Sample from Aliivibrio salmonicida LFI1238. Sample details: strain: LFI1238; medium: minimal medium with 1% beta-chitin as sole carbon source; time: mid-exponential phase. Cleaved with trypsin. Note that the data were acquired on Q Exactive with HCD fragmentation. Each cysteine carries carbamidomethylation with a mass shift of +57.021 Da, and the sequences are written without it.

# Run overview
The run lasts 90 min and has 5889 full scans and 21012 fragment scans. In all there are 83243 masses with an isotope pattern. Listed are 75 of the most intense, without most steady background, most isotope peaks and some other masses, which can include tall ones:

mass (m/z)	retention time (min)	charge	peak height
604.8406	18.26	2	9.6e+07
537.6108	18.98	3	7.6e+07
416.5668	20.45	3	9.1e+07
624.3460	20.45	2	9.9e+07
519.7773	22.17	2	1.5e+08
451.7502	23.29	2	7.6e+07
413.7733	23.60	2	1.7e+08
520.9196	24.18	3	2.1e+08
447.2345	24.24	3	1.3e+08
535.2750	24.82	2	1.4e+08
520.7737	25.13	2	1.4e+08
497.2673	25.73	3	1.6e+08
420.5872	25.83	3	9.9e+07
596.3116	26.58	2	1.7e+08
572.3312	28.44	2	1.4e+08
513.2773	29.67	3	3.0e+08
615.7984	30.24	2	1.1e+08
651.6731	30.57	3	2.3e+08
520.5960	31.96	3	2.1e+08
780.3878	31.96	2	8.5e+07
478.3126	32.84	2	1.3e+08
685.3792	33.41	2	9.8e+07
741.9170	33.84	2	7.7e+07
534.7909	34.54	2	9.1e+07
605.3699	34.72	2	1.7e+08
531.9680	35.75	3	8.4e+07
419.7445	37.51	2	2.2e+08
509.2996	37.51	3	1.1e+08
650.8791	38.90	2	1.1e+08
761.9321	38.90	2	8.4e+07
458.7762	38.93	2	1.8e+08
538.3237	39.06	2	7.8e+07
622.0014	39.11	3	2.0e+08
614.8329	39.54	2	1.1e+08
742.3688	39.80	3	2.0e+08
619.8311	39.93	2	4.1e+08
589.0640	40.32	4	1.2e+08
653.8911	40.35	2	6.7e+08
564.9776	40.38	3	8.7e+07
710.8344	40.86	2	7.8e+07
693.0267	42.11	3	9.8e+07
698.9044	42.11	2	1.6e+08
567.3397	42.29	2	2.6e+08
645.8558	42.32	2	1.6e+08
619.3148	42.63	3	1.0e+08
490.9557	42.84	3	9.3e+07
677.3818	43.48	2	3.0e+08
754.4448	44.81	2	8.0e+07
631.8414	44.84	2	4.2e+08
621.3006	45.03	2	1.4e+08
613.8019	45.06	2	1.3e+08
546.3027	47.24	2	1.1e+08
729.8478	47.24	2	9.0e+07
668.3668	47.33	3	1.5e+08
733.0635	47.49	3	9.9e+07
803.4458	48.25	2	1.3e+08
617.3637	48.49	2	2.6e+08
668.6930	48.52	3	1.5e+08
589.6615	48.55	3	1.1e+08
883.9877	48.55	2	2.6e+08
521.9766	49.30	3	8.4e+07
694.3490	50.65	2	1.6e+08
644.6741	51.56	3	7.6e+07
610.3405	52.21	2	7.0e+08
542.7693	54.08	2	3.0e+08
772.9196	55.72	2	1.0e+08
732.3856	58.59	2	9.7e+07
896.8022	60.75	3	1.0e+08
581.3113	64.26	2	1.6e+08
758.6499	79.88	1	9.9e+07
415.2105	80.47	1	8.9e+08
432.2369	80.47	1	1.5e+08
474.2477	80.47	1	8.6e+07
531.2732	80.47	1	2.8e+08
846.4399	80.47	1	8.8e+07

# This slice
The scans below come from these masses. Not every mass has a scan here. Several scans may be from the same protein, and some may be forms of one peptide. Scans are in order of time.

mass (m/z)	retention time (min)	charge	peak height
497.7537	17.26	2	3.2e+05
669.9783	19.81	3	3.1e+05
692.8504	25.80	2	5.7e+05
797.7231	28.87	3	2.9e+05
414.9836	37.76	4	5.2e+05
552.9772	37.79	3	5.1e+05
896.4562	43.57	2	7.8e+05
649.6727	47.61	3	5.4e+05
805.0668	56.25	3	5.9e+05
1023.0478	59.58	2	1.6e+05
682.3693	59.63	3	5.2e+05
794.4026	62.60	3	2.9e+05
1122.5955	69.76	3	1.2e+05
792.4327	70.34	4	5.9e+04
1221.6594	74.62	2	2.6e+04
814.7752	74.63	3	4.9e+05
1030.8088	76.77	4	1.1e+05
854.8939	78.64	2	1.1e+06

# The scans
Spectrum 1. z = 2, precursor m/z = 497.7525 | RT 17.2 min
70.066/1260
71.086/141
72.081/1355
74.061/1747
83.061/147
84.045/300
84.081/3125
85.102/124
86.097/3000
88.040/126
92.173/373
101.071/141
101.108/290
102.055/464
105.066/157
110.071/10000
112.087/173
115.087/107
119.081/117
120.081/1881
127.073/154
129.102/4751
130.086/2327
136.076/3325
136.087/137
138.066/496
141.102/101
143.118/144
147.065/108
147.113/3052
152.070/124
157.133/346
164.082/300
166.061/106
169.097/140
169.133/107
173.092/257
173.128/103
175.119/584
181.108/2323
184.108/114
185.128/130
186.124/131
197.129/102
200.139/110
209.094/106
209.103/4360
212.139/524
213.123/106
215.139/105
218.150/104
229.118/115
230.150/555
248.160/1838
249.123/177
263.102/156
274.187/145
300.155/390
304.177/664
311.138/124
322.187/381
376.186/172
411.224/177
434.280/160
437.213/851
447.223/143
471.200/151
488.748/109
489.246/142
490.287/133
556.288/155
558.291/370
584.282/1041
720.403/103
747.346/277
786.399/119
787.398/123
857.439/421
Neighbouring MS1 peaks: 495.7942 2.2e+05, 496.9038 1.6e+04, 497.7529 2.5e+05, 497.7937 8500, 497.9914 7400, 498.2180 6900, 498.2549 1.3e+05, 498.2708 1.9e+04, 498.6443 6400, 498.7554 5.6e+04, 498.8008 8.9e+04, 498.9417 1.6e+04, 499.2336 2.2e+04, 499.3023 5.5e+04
Fragment matches: y1+ +K (147.113), y2+ +T (248.160), y3+ +Y (411.224), y4+ +F (558.291), y6+ +ID (786.399), y7+ +A (857.439), b2+ +HA (209.103), b3+ +I (322.187), b4+ +D (437.213), b5+ +F (584.282), b6+ +Y (747.346), y1-H2O+ (129.102), y1-NH3+ (130.086), y2-H2O+ (230.150), b3-H2O+ (304.177), a2+ (181.108), a5+ (556.288), precursor-H2O++ (488.748), int(AI-CO) (157.133), int(AI) (185.128), int(ID) (229.118), int(DF) (263.102), int(AID) (300.155), int(FY) (311.138), int(IDF) (376.186), int(AIDF) (447.223), imm(T) (74.061), imm(K-NH3) (84.081), imm(L/I) (86.097), imm(D) (88.040), imm(K) (101.108), imm(H) (110.071), imm(F) (120.081), imm(Y) (136.076)
Top candidate: HAIDFYTK
Reliability: confident
Next best: none
Source protein: Acetyltransferase (VSAL_I1915, B6EGM0)

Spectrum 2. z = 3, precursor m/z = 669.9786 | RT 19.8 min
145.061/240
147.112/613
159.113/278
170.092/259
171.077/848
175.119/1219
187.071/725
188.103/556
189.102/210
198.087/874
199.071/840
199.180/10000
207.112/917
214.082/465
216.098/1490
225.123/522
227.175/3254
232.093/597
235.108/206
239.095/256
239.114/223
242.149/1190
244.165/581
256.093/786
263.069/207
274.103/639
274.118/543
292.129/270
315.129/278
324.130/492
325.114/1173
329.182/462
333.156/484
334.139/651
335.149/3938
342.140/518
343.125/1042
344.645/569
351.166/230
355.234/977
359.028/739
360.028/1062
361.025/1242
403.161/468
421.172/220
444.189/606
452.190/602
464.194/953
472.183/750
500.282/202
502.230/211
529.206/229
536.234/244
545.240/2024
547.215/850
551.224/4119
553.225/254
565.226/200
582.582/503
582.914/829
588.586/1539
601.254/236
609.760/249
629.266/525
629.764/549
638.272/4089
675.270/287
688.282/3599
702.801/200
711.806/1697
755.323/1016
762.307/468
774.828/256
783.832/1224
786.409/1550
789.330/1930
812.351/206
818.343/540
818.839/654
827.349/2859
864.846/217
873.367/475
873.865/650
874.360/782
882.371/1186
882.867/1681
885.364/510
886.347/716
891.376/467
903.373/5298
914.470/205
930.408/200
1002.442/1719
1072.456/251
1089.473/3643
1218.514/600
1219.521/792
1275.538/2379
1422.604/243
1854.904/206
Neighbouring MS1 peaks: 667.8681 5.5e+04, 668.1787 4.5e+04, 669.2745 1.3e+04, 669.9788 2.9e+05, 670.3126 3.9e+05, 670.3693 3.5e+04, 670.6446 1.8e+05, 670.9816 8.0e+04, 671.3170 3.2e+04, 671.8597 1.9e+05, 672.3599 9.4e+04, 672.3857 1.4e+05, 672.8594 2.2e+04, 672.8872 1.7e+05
Fragment matches: y1+ +R (175.119), y2+ +C (335.149), y3+ +E (464.194), y4+ +S (551.224), y5+ +H (688.282), y5++ (344.645), y6+ +T (789.330), y7+ +N (903.373), y7++ (452.190), y8+ +V (1002.442), y9+ +S (1089.473), y9++ (545.240), y10+ +E (1218.514), y10++ (609.760), y11+ +G (1275.538), y11++ (638.272), y12+ +F (1422.604), y12++ (711.806), y13++ +S (755.323), y14++ +G (783.832), y15++ +S (827.349), y16++ +Q (891.376), b2+ +LL (227.175), b3+ +Q (355.234), y7-H2O+ (885.364), y7-NH3+ (886.347), y9-NH3+ (1072.456), y9-H2O++ (536.234), y10-NH3++ (601.254), y11-H2O++ (629.266), y11-NH3++ (629.764), y12-H2O++ (702.801), y14-H2O++ (774.828), y15-H2O++ (818.343), y15-NH3++ (818.839), y16-H2O++ (882.371), y16-NH3++ (882.867), a2+ (199.180), int(SG) (145.061), int(GE) (187.071), int(QS-CO) (188.103), int(QS-H2O) (198.087), int(SF-CO) (207.112), int(SGS-H2O) (214.082), int(QS) (216.098), int(SGS) (232.093), int(SF) (235.108), int(TH) (239.114), int(LQ) (242.149), int(GES-H2O) (256.093), int(GES) (274.103), int(GSF-H2O) (274.118), int(GSF) (292.129), int(LQS) (329.182), int(FGE) (334.139), int(SFGE) (421.172), y10+ isotope (1219.521)
Top candidate: LLQSGSFGESVNTHSECR
Reliability: confident
Next best: none
Source protein: Methyl-accepting chemotaxis protein (VSAL_I2075, B6EI23)

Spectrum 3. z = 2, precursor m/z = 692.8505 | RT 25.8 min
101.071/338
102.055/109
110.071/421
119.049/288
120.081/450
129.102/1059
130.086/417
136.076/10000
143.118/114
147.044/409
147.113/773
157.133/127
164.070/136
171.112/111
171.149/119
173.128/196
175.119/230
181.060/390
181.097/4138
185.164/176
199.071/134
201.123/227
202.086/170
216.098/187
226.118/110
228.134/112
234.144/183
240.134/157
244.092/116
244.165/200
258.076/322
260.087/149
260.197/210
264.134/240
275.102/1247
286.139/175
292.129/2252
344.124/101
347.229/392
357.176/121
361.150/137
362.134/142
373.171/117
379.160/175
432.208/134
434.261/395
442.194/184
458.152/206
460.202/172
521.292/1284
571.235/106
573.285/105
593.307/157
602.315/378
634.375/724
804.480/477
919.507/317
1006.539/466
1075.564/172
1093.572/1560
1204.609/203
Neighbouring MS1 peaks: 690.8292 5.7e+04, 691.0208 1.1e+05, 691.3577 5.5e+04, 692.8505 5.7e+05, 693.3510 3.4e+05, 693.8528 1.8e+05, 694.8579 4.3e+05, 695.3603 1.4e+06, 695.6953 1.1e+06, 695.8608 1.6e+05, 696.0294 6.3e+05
Fragment matches: y1+ +K (147.113), y2+ +L (260.197), y3+ +S (347.229), y4+ +S (434.261), y5+ +S (521.292), y6+ +I (634.375), y8+ +GL (804.480), y9+ +D (919.507), y10+ +S (1006.539), y11+ +S (1093.572), b2+ +YQ (292.129), b3+ +S (379.160), y1-H2O+ (129.102), y1-NH3+ (130.086), y11-H2O+ (1075.564), y12-NH3+ (1204.609), y12-H2O++ (602.315), b2-NH3+ (275.102), b3-H2O+ (361.150), b3-NH3+ (362.134), a2+ (264.134), int(GL-CO) (143.118), int(GL) (171.112), int(IS-CO) (173.128), int(IS) (201.123), int(QS) (216.098), int(SDG) (260.087), int(DGL) (286.139), int(SDGL) (373.171), imm(Q) (101.071), imm(Y) (136.076)
Top candidate: YQSSDGLISSSLK
Reliability: confident
Next best: none
Source protein: Methyl-accepting chemotaxis protein (VSAL_I2075, B6EI23)

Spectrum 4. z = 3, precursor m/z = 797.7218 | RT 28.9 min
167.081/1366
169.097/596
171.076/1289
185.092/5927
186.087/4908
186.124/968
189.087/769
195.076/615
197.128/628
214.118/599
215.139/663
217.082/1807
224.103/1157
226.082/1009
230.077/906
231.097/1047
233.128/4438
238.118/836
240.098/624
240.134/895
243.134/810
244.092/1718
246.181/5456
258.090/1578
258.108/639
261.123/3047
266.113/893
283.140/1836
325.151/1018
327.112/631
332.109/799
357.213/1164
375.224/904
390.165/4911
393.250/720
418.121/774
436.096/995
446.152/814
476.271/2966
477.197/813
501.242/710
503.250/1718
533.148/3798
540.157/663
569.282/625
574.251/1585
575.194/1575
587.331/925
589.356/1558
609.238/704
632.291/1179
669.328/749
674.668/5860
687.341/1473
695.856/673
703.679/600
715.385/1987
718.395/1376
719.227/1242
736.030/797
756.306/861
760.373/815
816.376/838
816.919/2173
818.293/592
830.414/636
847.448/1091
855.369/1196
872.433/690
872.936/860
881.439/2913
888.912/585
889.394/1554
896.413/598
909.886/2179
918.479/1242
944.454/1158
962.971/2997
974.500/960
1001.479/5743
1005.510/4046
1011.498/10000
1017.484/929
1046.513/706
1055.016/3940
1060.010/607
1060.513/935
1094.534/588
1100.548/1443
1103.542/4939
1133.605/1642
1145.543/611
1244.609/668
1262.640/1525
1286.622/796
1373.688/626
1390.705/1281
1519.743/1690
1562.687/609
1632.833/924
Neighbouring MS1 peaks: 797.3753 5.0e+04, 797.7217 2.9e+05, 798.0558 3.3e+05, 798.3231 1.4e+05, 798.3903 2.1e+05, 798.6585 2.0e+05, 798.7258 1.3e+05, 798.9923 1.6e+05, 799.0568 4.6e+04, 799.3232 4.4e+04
Fragment matches: y2+ +VK (246.181), y3+ +E (375.224), y4+ +T (476.271), y5+ +I (589.356), y6+ +E (718.395), y7+ +E (847.448), y8+ +A (918.479), y9+ +S (1005.510), y10+ +K (1133.605), y11+ +E (1262.640), y12+ +Q (1390.705), y12++ (695.856), y13+ +E (1519.743), y13++ (760.373), y14+ +L (1632.833), y14++ (816.919), y15++ +E (881.439), y16++ +Y (962.971), y17++ +P (1011.498), y18++ +S (1055.016), y18+++ (703.679), y19++ +P (1103.542), y19+++ (736.030), b2+ +NA (186.087), b3+ +P (283.140), y3-H2O+ (357.213), y7-NH3+ (830.414), y12-NH3+ (1373.688), y12-NH3++ (687.341), y15-H2O++ (872.433), y15-NH3++ (872.936), y19-H2O++ (1094.534), b3-NH3+ (266.113), int(PS-H2O) (167.081), int(AP) (169.097), int(PS) (185.092), int(IT-H2O) (197.128), int(IT) (215.139), int(TE) (231.097), int(PY-CO) (233.128), int(EQ-H2O) (240.098), int(EL) (243.134), int(EQ) (258.108), int(PY) (261.123), int(PYE) (390.165), int(SPYE) (477.197), int(PYEL) (503.250), int(PSPYE) (574.251), int(PYELE) (632.291)
Top candidate: NAPSPYELEQEKSAEEITEVK
Reliability: confident
Next best: none
Source protein: Opacity-associated protein A (VSAL_I0407, B6ELM9)
Likely co-fragmented peptide: TDDNEPCCDWVGNDGAGHFVK, 3+, precursor 798.32. Ions: b2+ (217.082), b3+ (332.109), y3+ (393.250), b4+ (446.152), b5+ (575.194), y5+ (587.331), y7+ (715.385), y9+ (944.454), y10+ (1001.479), y11+ (1100.548), y12+ (1286.622)

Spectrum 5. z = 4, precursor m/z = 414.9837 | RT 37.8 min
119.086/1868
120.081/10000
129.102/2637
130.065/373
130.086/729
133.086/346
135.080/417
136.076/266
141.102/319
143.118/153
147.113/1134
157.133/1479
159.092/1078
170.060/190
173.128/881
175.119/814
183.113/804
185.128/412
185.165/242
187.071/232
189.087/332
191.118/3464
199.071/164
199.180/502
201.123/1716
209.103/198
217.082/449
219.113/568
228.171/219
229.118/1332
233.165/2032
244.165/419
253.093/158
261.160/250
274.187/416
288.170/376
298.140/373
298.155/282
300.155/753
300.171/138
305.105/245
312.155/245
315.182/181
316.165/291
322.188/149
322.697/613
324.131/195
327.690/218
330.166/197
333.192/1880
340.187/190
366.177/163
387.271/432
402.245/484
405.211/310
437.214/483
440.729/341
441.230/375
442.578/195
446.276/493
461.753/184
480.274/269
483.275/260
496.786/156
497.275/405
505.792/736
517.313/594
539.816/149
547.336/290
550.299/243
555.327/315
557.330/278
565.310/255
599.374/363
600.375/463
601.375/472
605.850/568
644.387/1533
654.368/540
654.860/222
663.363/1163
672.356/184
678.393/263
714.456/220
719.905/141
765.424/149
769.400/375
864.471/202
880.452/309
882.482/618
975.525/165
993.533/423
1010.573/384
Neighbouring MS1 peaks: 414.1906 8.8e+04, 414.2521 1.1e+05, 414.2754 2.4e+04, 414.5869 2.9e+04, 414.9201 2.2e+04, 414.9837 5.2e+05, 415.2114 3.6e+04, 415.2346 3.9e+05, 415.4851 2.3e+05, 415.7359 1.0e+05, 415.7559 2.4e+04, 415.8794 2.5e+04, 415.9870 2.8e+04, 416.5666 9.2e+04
Fragment matches: y1+ +K (147.113), y2+ +W (333.192), y3+ +I (446.276), y4+ +A (517.313), y5+ +H (654.368), y5++ (327.690), y6+ +D (769.400), y7+ +L (882.482), y8+ +K (1010.573), y8++ (505.792), y9++ +V (555.327), y10++ +T (605.850), y11++ +D (663.363), y11+++ (442.578), y12++ +L (719.905), y12+++ (480.274), b2+ +AF (219.113), y1-H2O+ (129.102), y1-NH3+ (130.086), y2-H2O+ (315.182), y2-NH3+ (316.165), y7-H2O+ (864.471), y8-H2O++ (496.786), y8-NH3++ (497.275), a2+ (191.118), int(AI-CO) (157.133), int(TV-CO) (173.128), int(TV-H2O) (183.113), int(AI) (185.128), int(DT-CO) (189.087), int(DT-H2O) (199.071), int(TV) (201.123), int(HA) (209.103), int(DT) (217.082), int(VK) (228.171), int(LD) (229.118), int(FL-CO) (233.165), int(DH) (253.093), int(FL) (261.160), int(IW) (300.171), int(LDT-H2O) (312.155), int(HAI) (322.188), int(DHA) (324.131), int(LDT) (330.166), int(LDH) (366.177), int(LDHA) (437.214), imm(F) (120.081), imm(W) (159.092)
Top candidate: AFLDTVKLDHAIWK
Reliability: confident
Next best: none
Source protein: Methyl-accepting chemotaxis protein (VSAL_I2075, B6EI23)

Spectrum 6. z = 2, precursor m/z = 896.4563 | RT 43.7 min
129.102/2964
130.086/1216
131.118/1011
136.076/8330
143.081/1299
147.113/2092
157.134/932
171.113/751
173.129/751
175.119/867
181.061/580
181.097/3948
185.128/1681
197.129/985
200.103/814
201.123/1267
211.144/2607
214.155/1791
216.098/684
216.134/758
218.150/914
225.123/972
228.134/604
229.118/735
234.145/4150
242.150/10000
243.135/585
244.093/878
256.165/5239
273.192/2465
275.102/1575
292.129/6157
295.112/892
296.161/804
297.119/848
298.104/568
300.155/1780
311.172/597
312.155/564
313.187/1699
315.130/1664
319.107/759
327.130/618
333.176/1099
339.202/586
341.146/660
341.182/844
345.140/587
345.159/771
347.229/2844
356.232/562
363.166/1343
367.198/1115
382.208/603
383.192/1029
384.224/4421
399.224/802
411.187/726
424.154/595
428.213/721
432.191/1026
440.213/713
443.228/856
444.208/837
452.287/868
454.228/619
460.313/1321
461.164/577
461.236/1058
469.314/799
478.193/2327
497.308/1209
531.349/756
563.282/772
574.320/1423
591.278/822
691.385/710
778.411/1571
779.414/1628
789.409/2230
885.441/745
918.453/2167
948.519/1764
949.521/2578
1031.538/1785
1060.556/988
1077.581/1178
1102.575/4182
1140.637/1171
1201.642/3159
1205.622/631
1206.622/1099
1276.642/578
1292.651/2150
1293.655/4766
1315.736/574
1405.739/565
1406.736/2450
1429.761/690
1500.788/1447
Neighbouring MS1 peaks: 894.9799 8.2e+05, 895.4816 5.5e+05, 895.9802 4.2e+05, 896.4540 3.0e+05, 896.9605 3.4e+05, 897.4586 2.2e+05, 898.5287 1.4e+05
Fragment matches: y1+ +K (147.113), y2+ +A (218.150), y3+ +D (333.176), y4+ +Q (461.236), y5+ +L (574.320), y7+ +SQ (789.409), y8+ +E (918.453), y9+ +L (1031.538), y10+ +A (1102.575), y11+ +V (1201.642), y13+ +DI (1429.761), y14+ +A (1500.788), b2+ +YQ (292.129), b3+ +A (363.166), b4+ +D (478.193), b5+ +I (591.278), y1-H2O+ (129.102), y1-NH3+ (130.086), y2-NH3+ (201.123), y4-H2O+ (443.228), y4-NH3+ (444.208), b2-NH3+ (275.102), b3-H2O+ (345.159), b4-NH3+ (461.164), a5+ (563.282), int(ADI) (300.155), int(QAD) (315.130), int(ESQ-H2O) (327.130), int(ESQ) (345.140), int(ADIV) (399.224), int(QADI) (428.213), imm(Y) (136.076)
Top candidate: YQADIVALESQLQDAK
Reliability: confident
Next best: none
Source protein: Methyl-accepting chemotaxis protein (VSAL_I2075, B6EI23)
Likely co-fragmented peptide: AALQISEQGLSCALLSK, 2+, precursor 894.98. Ions: b2+ (143.081), y2+ (234.145), b3+ (256.165), y3+ (347.229), b4+ (384.224), y4+ (460.313), b5+ (497.308), y5+ (531.349), y6+ (691.385), y7+ (778.411), y9+ (948.519), y11+ (1205.622), y12+ (1292.651), y13+ (1405.739)

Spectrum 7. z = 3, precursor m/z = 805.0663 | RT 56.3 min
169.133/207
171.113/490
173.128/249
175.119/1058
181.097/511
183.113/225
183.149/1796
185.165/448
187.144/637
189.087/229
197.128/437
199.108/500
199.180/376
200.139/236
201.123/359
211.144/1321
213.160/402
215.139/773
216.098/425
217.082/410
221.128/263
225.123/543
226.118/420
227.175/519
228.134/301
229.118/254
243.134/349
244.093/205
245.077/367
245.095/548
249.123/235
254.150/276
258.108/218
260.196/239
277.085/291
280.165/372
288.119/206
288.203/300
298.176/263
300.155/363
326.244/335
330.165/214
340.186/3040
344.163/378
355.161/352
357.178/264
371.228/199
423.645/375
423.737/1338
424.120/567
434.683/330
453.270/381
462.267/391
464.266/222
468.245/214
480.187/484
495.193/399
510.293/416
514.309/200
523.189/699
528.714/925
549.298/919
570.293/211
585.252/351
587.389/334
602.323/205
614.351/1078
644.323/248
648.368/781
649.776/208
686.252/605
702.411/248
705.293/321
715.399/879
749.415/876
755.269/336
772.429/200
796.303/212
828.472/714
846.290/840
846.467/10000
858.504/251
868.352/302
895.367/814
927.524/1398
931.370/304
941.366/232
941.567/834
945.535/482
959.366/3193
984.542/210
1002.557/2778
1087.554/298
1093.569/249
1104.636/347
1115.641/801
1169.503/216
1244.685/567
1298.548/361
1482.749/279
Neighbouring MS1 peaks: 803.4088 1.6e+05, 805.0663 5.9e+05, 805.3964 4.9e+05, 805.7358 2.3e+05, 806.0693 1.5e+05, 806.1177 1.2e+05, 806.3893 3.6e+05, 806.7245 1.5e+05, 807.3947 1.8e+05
Fragment matches: y1+ +R (175.119), y2+ +L (288.203), y4+ +SS (462.267), y5+ +S (549.298), y6+ +V (648.368), y7+ +T (749.415), y8+ +P (846.467), y8++ (423.737), y9+ +V (945.535), y10+ +G (1002.557), y11+ +L (1115.641), y12+ +E (1244.685), b2+ +M[Oxidation]E (277.085), b3+ +M[Oxidation] (424.120), b4+ +V (523.189), b5+ +Y (686.252), b6+ +C (846.290), b7+ +L (959.366), b9+ +PI (1169.503), b10+ +E (1298.548), y9-H2O+ (927.524), y9-H2O++ (464.266), y10-H2O+ (984.542), b7-CH4SO+ (895.367), a4+ (495.193), a7+ (931.370), int(VP-CO) (169.133), int(LG) (171.113), int(TV-CO) (173.128), int(PT-H2O) (181.097), int(TV-H2O) (183.113), int(LP-CO) (183.149), int(VP) (197.128), int(PT) (199.108), int(TV) (201.123), int(LP) (211.144), int(IE-CO) (215.139), int(IE-H2O) (225.123), int(IE) (243.134), int(GVP) (254.150), int(VPT-H2O) (280.165), int(VPT) (298.176), int(ELG) (300.155), int(PIE) (340.186), int(LPIE) (453.270), int(PIELG) (510.293)
Top candidate: M[Oxidation]EM[Oxidation]VYCLPIELGVPTVSSSLR
Reliability: confident
Next best: none
Source protein: Arginine repressor (argR, B6EL38)

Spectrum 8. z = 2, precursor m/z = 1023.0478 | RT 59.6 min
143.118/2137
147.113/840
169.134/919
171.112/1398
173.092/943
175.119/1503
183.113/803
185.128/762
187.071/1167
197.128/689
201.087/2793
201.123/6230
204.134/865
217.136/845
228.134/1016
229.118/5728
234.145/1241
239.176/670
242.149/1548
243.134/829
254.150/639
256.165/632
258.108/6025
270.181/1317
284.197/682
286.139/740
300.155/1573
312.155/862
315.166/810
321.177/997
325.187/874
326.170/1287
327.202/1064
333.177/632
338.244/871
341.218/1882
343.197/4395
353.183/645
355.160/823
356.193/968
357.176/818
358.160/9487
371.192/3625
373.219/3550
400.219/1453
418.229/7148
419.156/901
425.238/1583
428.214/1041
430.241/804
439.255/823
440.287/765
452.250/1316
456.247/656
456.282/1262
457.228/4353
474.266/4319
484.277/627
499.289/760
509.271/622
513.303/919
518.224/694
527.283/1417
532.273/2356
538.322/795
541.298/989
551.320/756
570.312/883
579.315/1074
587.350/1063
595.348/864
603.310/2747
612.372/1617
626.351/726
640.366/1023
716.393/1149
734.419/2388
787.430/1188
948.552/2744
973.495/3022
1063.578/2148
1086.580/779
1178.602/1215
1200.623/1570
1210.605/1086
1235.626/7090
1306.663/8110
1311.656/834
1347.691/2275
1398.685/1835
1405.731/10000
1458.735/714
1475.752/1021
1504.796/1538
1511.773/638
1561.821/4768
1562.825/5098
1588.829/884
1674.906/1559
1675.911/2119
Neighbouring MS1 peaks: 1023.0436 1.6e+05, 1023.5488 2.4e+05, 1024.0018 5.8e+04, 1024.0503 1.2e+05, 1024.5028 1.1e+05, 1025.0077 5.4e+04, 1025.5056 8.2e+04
Fragment matches: y1+ +R (175.119), y3+ +PT (373.219), y4+ +T (474.266), y5+ +I (587.350), y6+ +F (734.419), y8+ +TI (948.552), y9+ +D (1063.578), y10+ +D (1178.602), y11+ +G (1235.626), y12+ +A (1306.663), y13+ +V (1405.731), y14+ +V (1504.796), y15+ +G (1561.821), y16+ +L (1674.906), b2+ +AE (201.087), b3+ +G (258.108), b4+ +I (371.192), b5+ +L (484.277), b6+ +G (541.298), b7+ +V (640.366), b15+ (1458.735), y3-NH3+ (356.193), b4-H2O+ (353.183), a2+ (173.092), a4+ (343.197), a5+ (456.282), a6+ (513.303), a7+ (612.372), int(VAG) (228.134), int(GVV) (256.165), int(LGV) (270.181), int(GIL) (284.197), int(EGI) (300.155), int(GVVA) (327.202), int(GILG) (341.218), y15+ isotope (1562.825), y16+ isotope (1675.911)
Top candidate: AEGILGVVAGDDTIFITPTR
Reliability: confident
Next best: none
Source protein: Arginine repressor (argR, B6EL38)
Likely co-fragmented peptide: ADVSYISTGGGAFLEFVEGK, 2+, precursor 1024.00. Ions: y1+ (147.113), b2+ (187.071), y2+ (204.134), b3+ (286.139), y3+ (333.177), y5+ (579.315), y12+ (1210.605), y13+ (1311.656), y14+ (1398.685), y15+ (1511.773)

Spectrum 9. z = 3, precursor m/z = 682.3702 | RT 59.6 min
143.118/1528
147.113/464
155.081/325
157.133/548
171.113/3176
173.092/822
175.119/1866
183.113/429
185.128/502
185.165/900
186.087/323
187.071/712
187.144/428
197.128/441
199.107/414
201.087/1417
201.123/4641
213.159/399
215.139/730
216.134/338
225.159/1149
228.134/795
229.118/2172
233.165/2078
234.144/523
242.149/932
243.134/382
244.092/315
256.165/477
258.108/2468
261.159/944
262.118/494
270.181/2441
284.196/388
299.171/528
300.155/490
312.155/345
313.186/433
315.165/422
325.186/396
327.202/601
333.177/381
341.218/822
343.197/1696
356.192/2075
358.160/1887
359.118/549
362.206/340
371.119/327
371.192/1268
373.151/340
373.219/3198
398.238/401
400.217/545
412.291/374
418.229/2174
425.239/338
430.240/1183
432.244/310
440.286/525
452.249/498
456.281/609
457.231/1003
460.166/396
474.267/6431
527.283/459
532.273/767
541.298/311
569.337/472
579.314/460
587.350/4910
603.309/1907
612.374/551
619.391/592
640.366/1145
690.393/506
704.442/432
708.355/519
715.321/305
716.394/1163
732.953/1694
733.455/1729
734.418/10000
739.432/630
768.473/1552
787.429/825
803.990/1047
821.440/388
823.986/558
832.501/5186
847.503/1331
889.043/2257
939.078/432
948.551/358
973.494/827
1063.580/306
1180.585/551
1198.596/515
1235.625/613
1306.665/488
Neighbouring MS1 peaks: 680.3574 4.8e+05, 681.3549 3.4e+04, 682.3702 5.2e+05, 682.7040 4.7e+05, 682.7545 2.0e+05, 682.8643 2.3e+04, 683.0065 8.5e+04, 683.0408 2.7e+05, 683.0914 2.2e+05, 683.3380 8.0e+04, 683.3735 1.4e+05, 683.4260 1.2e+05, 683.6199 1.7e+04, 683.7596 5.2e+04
Same neutral mass as scan 8, at another charge and at about the same time. Recurring here: that scan's y3+, y4+, y5+, y6+, y8+, y9+, y11+ and y12+.
Fragment matches: y1+ +R (175.119), y3+ +PT (373.219), y4+ +T (474.267), y5+ +I (587.350), y6+ +F (734.418), y7+ +I (847.503), y8+ +T (948.551), y9+ +D (1063.580), y11+ +GD (1235.625), y12+ +A (1306.665), b2+ +AE (201.087), b3+ +G (258.108), b4+ +I (371.192), b6+ +LG (541.298), b7+ +V (640.366), b8+ +V (739.432), b13+ (1198.596), y3-NH3+ (356.192), y5-H2O+ (569.337), b13-H2O+ (1180.585), a2+ (173.092), a4+ (343.197), a7+ (612.374), int(VAG) (228.134), int(AGD) (244.092), int(GVV) (256.165), int(LGV) (270.181), int(GIL) (284.196), int(EGI) (300.155), int(GVVA) (327.202), int(GILG) (341.218), int(AGDD) (359.118), int(TIF) (362.206)
Top candidate: AEGILGVVAGDDTIFITPTR
Reliability: confident
Next best: none
Source protein: Arginine repressor (argR, B6EL38)
Likely co-fragmented peptide: ADVSYISTGGGAFLEFVEGK, 3+, precursor 683.01. Ions: y1+ (147.113), b2+ (187.071), y3+ (333.177), y4+ (432.244), y5+ (579.314), y6+ (708.355), y7+ (821.440)

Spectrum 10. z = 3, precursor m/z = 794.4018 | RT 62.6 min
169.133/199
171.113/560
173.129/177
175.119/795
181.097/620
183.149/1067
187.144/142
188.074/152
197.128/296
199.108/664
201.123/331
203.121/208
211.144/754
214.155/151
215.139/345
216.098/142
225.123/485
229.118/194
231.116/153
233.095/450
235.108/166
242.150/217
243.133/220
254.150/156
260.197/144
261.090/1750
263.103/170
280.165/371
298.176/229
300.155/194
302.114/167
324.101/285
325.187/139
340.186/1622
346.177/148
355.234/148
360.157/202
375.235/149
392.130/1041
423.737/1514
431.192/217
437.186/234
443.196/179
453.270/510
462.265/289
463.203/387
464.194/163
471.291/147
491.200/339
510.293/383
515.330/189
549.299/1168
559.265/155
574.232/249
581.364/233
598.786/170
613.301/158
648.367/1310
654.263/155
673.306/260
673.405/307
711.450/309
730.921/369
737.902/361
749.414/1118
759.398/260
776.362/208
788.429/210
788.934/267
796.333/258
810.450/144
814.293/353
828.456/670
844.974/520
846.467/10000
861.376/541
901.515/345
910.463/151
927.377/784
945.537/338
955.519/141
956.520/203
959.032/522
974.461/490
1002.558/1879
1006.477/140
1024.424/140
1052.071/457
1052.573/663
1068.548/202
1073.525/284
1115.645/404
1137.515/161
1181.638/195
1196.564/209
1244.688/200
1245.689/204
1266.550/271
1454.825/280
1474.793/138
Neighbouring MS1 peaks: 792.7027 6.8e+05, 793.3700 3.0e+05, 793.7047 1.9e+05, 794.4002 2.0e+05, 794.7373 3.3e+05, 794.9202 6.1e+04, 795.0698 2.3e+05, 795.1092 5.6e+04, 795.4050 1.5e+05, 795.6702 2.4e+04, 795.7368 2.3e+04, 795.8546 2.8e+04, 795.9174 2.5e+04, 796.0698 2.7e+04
Against scan 7, this peptide measures about 31.99 Da lighter. Shared peaks include that scan's y6+, y7+, y8+, y8++, y9+, y10+, y11+ and y12+. Shifted by that mass: scan 7's b3+ to 392.130, b4+ to 491.200, b5+ to 654.263, b6+ to 814.293, b7+ to 927.377.
Fragment matches: y1+ +R (175.119), y3+ +SL (375.235), y4+ +S (462.265), y5+ +S (549.299), y6+ +V (648.367), y7+ +T (749.414), y8+ +P (846.467), y8++ (423.737), y9+ +V (945.537), y10+ +G (1002.558), y11+ +L (1115.645), y12+ +E (1244.688), y14+ +PI (1454.825), b2+ +ME (261.090), b3+ +M (392.130), b4+ +V (491.200), b5+ +Y (654.263), b6+ +C (814.293), b7+ +L (927.377), b8+ +P (1024.424), b9+ +I (1137.515), b10+ +E (1266.550), y8-H2O+ (828.456), a2+ (233.095), a4+ (463.203), int(VP-CO) (169.133), int(LG) (171.113), int(TV-CO) (173.129), int(PT-H2O) (181.097), int(LP-CO) (183.149), int(VP) (197.128), int(PT) (199.108), int(TV) (201.123), int(MV-CO) (203.121), int(LP) (211.144), int(IE-CO) (215.139), int(IE-H2O) (225.123), int(MV) (231.116), int(IE) (243.133), int(GVP) (254.150), int(VPT-H2O) (280.165), int(VPT) (298.176), int(ELG) (300.155), int(YC) (324.101), int(PIE) (340.186), int(EMV) (360.157), int(YCL) (437.186), int(LPIE) (453.270), int(PIELG) (510.293), y12+ isotope (1245.689)
Top candidate: MEMVYCLPIELGVPTVSSSLR
Reliability: confident
Next best: none
Source protein: Arginine repressor (argR, B6EL38)

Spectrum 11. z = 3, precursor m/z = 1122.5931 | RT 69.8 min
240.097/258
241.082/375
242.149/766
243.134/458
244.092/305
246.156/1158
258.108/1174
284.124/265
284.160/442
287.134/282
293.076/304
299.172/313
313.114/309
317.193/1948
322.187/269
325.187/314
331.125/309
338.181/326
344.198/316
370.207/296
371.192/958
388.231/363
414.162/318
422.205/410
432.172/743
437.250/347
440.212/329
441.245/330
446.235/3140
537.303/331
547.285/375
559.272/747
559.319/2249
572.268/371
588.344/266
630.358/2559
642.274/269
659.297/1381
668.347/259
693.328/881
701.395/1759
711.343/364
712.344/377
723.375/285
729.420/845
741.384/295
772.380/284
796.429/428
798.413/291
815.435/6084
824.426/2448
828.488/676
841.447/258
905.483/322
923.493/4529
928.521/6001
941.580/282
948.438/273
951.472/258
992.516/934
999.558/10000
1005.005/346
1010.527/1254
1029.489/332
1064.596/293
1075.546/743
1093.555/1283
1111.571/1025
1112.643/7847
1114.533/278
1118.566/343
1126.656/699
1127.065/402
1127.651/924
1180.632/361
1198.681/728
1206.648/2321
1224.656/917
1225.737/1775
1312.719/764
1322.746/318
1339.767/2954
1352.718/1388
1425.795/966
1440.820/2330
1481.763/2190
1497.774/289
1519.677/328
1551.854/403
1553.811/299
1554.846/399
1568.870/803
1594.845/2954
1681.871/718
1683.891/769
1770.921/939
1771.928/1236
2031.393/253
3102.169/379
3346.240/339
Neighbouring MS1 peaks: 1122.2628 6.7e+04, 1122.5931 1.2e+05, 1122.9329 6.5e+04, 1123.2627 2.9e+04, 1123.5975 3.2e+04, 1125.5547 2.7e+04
Fragment matches: y2+ +AR (246.156), y3+ +A (317.193), y4+ +E (446.235), y5+ +I (559.319), y6+ +A (630.358), y7+ +A (701.395), y8+ +N (815.435), y9+ +L (928.521), y10+ +A (999.558), y11+ +L (1112.643), y12+ +L (1225.737), y13+ +N (1339.767), y14+ +T (1440.820), y15+ +Q (1568.870), y16+ +D (1683.891), y17+ +S (1770.921), b3+ +TAN (287.134), b7+ (711.343), b8+ +L (824.426), b9+ +V (923.493), b10+ +S (1010.527), b11+ +T (1111.571), b12+ +I (1224.656), b13+ +Q (1352.718), b14+ +E (1481.763), b14++ (741.384), b15+ +I (1594.845), b16+ +S (1681.871), b16++ (841.447), b21++ (1127.065), y8-NH3+ (798.413), y13-NH3+ (1322.746), y15-NH3+ (1551.854), b7-H2O+ (693.328), b9-H2O+ (905.483), b10-H2O+ (992.516), b11-H2O+ (1093.555), b11-H2O++ (547.285), b12-H2O+ (1206.648), b13-NH3++ (668.347), b21-NH3++ (1118.566), a8+ (796.429), int(QE-H2O) (240.097), int(IQ) (242.149), int(EI) (243.134), int(DQ) (244.092), int(QE) (258.108), int(ALN) (299.172), int(SDQ-H2O) (313.114), int(SDQ) (331.125), int(ISH) (338.181), int(ALNA) (370.207), int(IQE) (371.192), int(SDQT) (432.172), int(SHLV) (437.250), b7+ isotope (712.344), y17+ isotope (1771.928)
Top candidate: TANSISHLVSTIQEISDQTNLLALNAAIEAAR isolated at M+1
Reliability: confident
Next best: none
Source protein: Methyl-accepting chemotaxis protein (VSAL_I2075, B6EI23)

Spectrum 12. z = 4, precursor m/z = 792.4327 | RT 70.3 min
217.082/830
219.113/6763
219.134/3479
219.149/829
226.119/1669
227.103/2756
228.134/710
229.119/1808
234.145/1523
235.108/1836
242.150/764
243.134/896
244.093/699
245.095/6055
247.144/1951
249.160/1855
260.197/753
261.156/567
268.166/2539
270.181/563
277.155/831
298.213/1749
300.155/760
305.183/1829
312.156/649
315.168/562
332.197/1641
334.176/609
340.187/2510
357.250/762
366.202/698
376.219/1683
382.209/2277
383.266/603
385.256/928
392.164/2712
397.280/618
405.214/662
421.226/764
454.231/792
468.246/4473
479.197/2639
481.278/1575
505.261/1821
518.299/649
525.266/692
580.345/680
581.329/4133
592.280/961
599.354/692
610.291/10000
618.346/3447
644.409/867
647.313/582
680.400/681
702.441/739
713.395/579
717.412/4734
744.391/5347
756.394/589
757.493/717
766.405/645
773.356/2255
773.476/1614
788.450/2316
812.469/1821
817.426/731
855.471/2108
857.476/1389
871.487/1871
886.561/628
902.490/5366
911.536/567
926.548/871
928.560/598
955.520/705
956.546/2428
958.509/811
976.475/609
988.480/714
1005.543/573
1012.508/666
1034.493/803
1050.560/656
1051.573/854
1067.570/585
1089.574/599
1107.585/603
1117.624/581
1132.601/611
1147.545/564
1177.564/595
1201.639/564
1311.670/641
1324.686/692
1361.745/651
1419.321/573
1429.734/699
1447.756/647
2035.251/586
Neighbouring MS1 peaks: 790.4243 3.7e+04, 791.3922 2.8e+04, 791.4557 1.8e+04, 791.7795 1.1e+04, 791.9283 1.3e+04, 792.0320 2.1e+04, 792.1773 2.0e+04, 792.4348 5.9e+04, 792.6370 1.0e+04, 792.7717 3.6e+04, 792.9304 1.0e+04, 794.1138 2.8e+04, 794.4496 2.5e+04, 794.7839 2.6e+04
Fragment matches: no ion series assigned
Top candidate: no peptide assigned

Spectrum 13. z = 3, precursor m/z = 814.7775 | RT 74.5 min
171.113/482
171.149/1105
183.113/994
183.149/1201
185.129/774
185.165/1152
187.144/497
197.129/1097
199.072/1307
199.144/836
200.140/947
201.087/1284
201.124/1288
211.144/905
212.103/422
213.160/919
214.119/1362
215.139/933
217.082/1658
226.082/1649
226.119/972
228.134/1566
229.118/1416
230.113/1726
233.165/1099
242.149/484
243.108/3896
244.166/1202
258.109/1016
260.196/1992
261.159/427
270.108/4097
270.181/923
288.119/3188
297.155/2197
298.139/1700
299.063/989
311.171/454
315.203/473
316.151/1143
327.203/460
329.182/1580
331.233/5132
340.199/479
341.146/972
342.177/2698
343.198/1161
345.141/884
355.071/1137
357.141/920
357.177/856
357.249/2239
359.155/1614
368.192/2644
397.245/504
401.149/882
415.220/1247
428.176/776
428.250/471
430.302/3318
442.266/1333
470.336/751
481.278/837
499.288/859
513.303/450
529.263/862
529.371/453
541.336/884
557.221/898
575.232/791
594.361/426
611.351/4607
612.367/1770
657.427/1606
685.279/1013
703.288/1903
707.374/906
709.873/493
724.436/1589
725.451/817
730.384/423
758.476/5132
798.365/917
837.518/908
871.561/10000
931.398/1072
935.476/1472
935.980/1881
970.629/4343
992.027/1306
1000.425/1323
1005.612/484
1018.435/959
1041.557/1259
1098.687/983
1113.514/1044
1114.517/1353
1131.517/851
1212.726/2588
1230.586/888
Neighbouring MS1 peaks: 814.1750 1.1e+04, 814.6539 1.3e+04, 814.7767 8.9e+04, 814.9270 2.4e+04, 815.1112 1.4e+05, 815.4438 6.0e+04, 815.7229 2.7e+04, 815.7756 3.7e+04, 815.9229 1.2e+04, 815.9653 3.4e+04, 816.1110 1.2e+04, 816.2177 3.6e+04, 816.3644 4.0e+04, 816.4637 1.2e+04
Fragment matches: y2+ +IK (260.196), y3+ +A (331.233), y4+ +V (430.302), y5+ +V (529.371), y6+ +Q (657.427), y7+ +T (758.476), y8+ +L (871.561), y9+ +V (970.629), y10+ +Q (1098.687), y11+ +N (1212.726), b3+ +ASE (288.119), b4+ +A (359.155), b6+ +SE (575.232), b7+ +Q (703.288), b9+ +ID (931.398), b10+ +S (1018.435), b11+ +L (1131.517), b12+ +V (1230.586), y10-NH3++ (541.336), b3-H2O+ (270.108), b4-H2O+ (341.146), b5-H2O+ (428.176), b6-H2O+ (557.221), b7-H2O+ (685.279), b8-H2O+ (798.365), b10-H2O+ (1000.425), b11-H2O+ (1113.514), int(VA) (171.113), int(VV-CO) (171.149), int(SL-H2O) (183.113), int(AI) (185.129), int(LV-CO) (185.165), int(LT-CO) (187.144), int(LT-H2O) (197.129), int(SE-H2O) (199.072), int(VV) (199.144), int(QV-CO) (200.140), int(EA) (201.087), int(SL) (201.124), int(TQ-H2O) (212.103), int(LV) (213.160), int(VN) (214.119), int(LT) (215.139), int(SE) (217.082), int(QV) (228.134), int(ID) (229.118), int(TQ) (230.113), int(QI) (242.149), int(NQ) (243.108), int(EQ) (258.109), int(VVA) (270.181), int(IDS-H2O) (298.139), int(TQV-H2O) (311.171), int(IDS) (316.151), int(LVN) (327.203), int(TQV) (329.182), int(VNQ) (342.177), int(LTQ) (343.198), int(SEQ) (345.141), int(QID) (357.177), int(DSLV) (415.220), int(TQVV) (428.250), int(QVLT) (442.266), b11-H2O+ isotope (1114.517)
Top candidate: ASEASEQIDSLVNQVLTQVVAIK
Reliability: confident
Next best: none
Source protein: Methyl-accepting chemotaxis protein (VSAL_I2075, B6EI23)

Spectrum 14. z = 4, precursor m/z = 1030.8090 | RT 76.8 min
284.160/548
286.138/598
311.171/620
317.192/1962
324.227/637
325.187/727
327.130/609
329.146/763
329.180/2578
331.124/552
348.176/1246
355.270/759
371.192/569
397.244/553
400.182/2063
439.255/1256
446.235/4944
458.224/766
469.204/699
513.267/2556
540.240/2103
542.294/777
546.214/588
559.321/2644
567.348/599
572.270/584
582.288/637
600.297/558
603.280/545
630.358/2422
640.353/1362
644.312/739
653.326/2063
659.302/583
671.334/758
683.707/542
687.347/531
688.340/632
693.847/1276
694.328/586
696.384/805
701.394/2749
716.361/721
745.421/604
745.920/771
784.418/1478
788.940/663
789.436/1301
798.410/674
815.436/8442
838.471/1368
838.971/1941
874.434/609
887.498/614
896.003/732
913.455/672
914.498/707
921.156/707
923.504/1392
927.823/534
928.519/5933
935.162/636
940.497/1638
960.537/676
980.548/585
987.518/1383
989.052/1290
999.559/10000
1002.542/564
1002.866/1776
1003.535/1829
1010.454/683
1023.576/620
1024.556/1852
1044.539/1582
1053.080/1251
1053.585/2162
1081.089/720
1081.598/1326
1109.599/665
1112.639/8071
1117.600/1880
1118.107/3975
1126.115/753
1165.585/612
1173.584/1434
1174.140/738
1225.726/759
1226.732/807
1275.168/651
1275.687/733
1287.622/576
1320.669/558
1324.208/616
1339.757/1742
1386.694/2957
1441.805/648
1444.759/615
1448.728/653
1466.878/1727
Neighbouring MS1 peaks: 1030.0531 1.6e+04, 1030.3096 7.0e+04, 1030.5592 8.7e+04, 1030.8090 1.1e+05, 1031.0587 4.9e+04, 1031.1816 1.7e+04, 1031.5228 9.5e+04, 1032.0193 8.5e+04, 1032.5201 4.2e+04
Fragment matches: y3+ +AAR (317.192), y4+ +E (446.235), y5+ +I (559.321), y6+ +A (630.358), y7+ +A (701.394), y8+ +N (815.436), y9+ +L (928.519), y10+ +A (999.559), y11+ +L (1112.639), y12+ +L (1225.726), y13+ +N (1339.757), b3+ +SVP (284.160), b4+ +I (397.244), b15++ (788.940), b16++ +V (838.471), b19++ +STI (989.052), b20++ +Q (1053.080), b21++ +E (1117.600), b22++ +I (1174.140), b24++ +SD (1275.168), y5-NH3+ (542.294), y8-NH3+ (798.410), b18-H2O++ (923.504), b19-NH3++ (980.548), int(TNL-H2O) (311.171), int(PIL) (324.227), int(TNL) (329.180), int(SDQ) (331.124), int(IQE) (371.192), int(PILD) (439.255), int(QEIS) (458.224), int(PILDK) (567.348), b15++ isotope (789.436), b16++ isotope (838.971), b20++ isotope (1053.585), b21++ isotope (1118.107), y12+ isotope (1226.732)
Top candidate: SVPILDKTANSISHLVSTIQEISDQTNLLALNAAIEAAR isolated at M+3
Reliability: leaning
Next best: SVPILDKTANSISHLVSTIQEISDQTN[Deamidated]LLALNAAIEAAR isolated at M+2, doubtful; SVPILDKTANSISHLVSTIQEISDQ[Deamidated]TNLLALNAAIEAAR isolated at M+2, doubtful
Source protein: Methyl-accepting chemotaxis protein (VSAL_I2075, B6EI23)

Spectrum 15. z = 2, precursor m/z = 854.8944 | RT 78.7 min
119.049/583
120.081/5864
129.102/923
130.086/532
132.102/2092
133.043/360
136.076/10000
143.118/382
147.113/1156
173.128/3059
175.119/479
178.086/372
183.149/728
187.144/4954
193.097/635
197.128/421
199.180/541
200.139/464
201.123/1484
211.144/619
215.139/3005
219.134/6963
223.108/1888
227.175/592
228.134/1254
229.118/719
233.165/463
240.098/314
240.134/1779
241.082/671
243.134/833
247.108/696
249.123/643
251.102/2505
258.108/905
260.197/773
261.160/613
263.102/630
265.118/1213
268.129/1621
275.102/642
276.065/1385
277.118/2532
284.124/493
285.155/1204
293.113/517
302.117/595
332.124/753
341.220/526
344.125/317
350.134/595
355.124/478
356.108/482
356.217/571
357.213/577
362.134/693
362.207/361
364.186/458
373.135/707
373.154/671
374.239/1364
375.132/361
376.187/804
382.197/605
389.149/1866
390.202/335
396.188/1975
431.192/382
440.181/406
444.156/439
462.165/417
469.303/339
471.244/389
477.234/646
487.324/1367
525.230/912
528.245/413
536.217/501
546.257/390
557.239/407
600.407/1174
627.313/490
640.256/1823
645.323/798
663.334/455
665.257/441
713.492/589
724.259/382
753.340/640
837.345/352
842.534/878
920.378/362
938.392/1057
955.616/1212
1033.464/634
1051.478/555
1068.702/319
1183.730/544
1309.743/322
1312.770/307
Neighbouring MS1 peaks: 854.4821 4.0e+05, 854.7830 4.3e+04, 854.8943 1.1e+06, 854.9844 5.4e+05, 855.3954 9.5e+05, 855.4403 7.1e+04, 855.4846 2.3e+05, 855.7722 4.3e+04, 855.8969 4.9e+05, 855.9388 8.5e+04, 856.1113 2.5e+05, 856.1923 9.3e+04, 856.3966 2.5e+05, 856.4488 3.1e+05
Fragment matches: y1+ +I (132.102), y2+ +S (219.134), y3+ +Y (382.197), b2+ +TL (215.139), b3+ +F (362.207), b4+ +D (477.234), b6+ +SV (663.334), b8+ +CD (938.392), b9+ +L (1051.478), y2-H2O+ (201.123), y3-H2O+ (364.186), b2-H2O+ (197.128), b5-H2O+ (546.257), b6-H2O+ (645.323), b8-H2O+ (920.378), b9-H2O+ (1033.464), a2+ (187.144), int(FDS-H2O) (332.124), int(FDS) (350.134), int(VCD) (375.132), int(LFD) (376.187), int(CDL) (389.149), int(LFE) (390.202), int(FEY) (440.181), int(DSVC) (462.165), int(CDLF) (536.217), imm(F) (120.081), imm(C(cam)) (133.043), imm(Y) (136.076)
Top candidate: TLFDSVCDLFEYSI
Reliability: confident
Next best: none
Source protein: Arginine repressor (argR, B6EL38)

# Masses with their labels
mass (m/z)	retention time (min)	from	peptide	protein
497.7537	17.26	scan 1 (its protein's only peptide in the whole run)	HAIDFYTK	Acetyltransferase (B6EGM0) (rests on one peptide)
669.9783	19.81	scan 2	LLQSGSFGESVNTHSECR	Methyl-accepting chemotaxis protein (B6EI23)
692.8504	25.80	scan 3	YQSSDGLISSSLK	Methyl-accepting chemotaxis protein (B6EI23)
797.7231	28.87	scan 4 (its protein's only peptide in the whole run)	NAPSPYELEQEKSAEEITEVK	Opacity-associated protein A (B6ELM9) (rests on one peptide)
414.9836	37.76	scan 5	AFLDTVKLDHAIWK	Methyl-accepting chemotaxis protein (B6EI23)
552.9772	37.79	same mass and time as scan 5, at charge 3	AFLDTVKLDHAIWK	Methyl-accepting chemotaxis protein (B6EI23)
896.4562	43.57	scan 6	YQADIVALESQLQDAK	Methyl-accepting chemotaxis protein (B6EI23)
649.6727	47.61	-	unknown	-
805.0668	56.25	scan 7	M[Oxidation]EM[Oxidation]VYCLPIELGVPTVSSSLR	argR
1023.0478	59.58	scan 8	AEGILGVVAGDDTIFITPTR	argR
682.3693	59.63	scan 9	AEGILGVVAGDDTIFITPTR	argR
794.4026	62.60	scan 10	MEMVYCLPIELGVPTVSSSLR	argR
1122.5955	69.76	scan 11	TANSISHLVSTIQEISDQTNLLALNAAIEAAR isolated at M+1	Methyl-accepting chemotaxis protein (B6EI23)
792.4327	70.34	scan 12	unknown	-
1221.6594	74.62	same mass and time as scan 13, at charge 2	ASEASEQIDSLVNQVLTQVVAIK	Methyl-accepting chemotaxis protein (B6EI23)
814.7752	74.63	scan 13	ASEASEQIDSLVNQVLTQVVAIK	Methyl-accepting chemotaxis protein (B6EI23)
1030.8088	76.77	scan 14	SVPILDKTANSISHLVSTIQEISDQTNLLALNAAIEAAR isolated at M+3 (uncertain)	Methyl-accepting chemotaxis protein (B6EI23)
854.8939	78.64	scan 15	TLFDSVCDLFEYSI	argR

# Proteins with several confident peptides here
- Scans 2, 3, 5, 6, 11, 13 and 14: 7 peptides of Methyl-accepting chemotaxis protein (VSAL_I2075, B6EI23). These scans cover residues 25-40, 50-62, 122-160, 182-204, 249-262 and 268-285 of its 362 residues.
- Scans 7, 8, 9, 10 and 15: 3 peptides of Arginine repressor (argR, B6EL38). These scans cover residues 63-83, 118-137 and 143-156 of its 156 residues.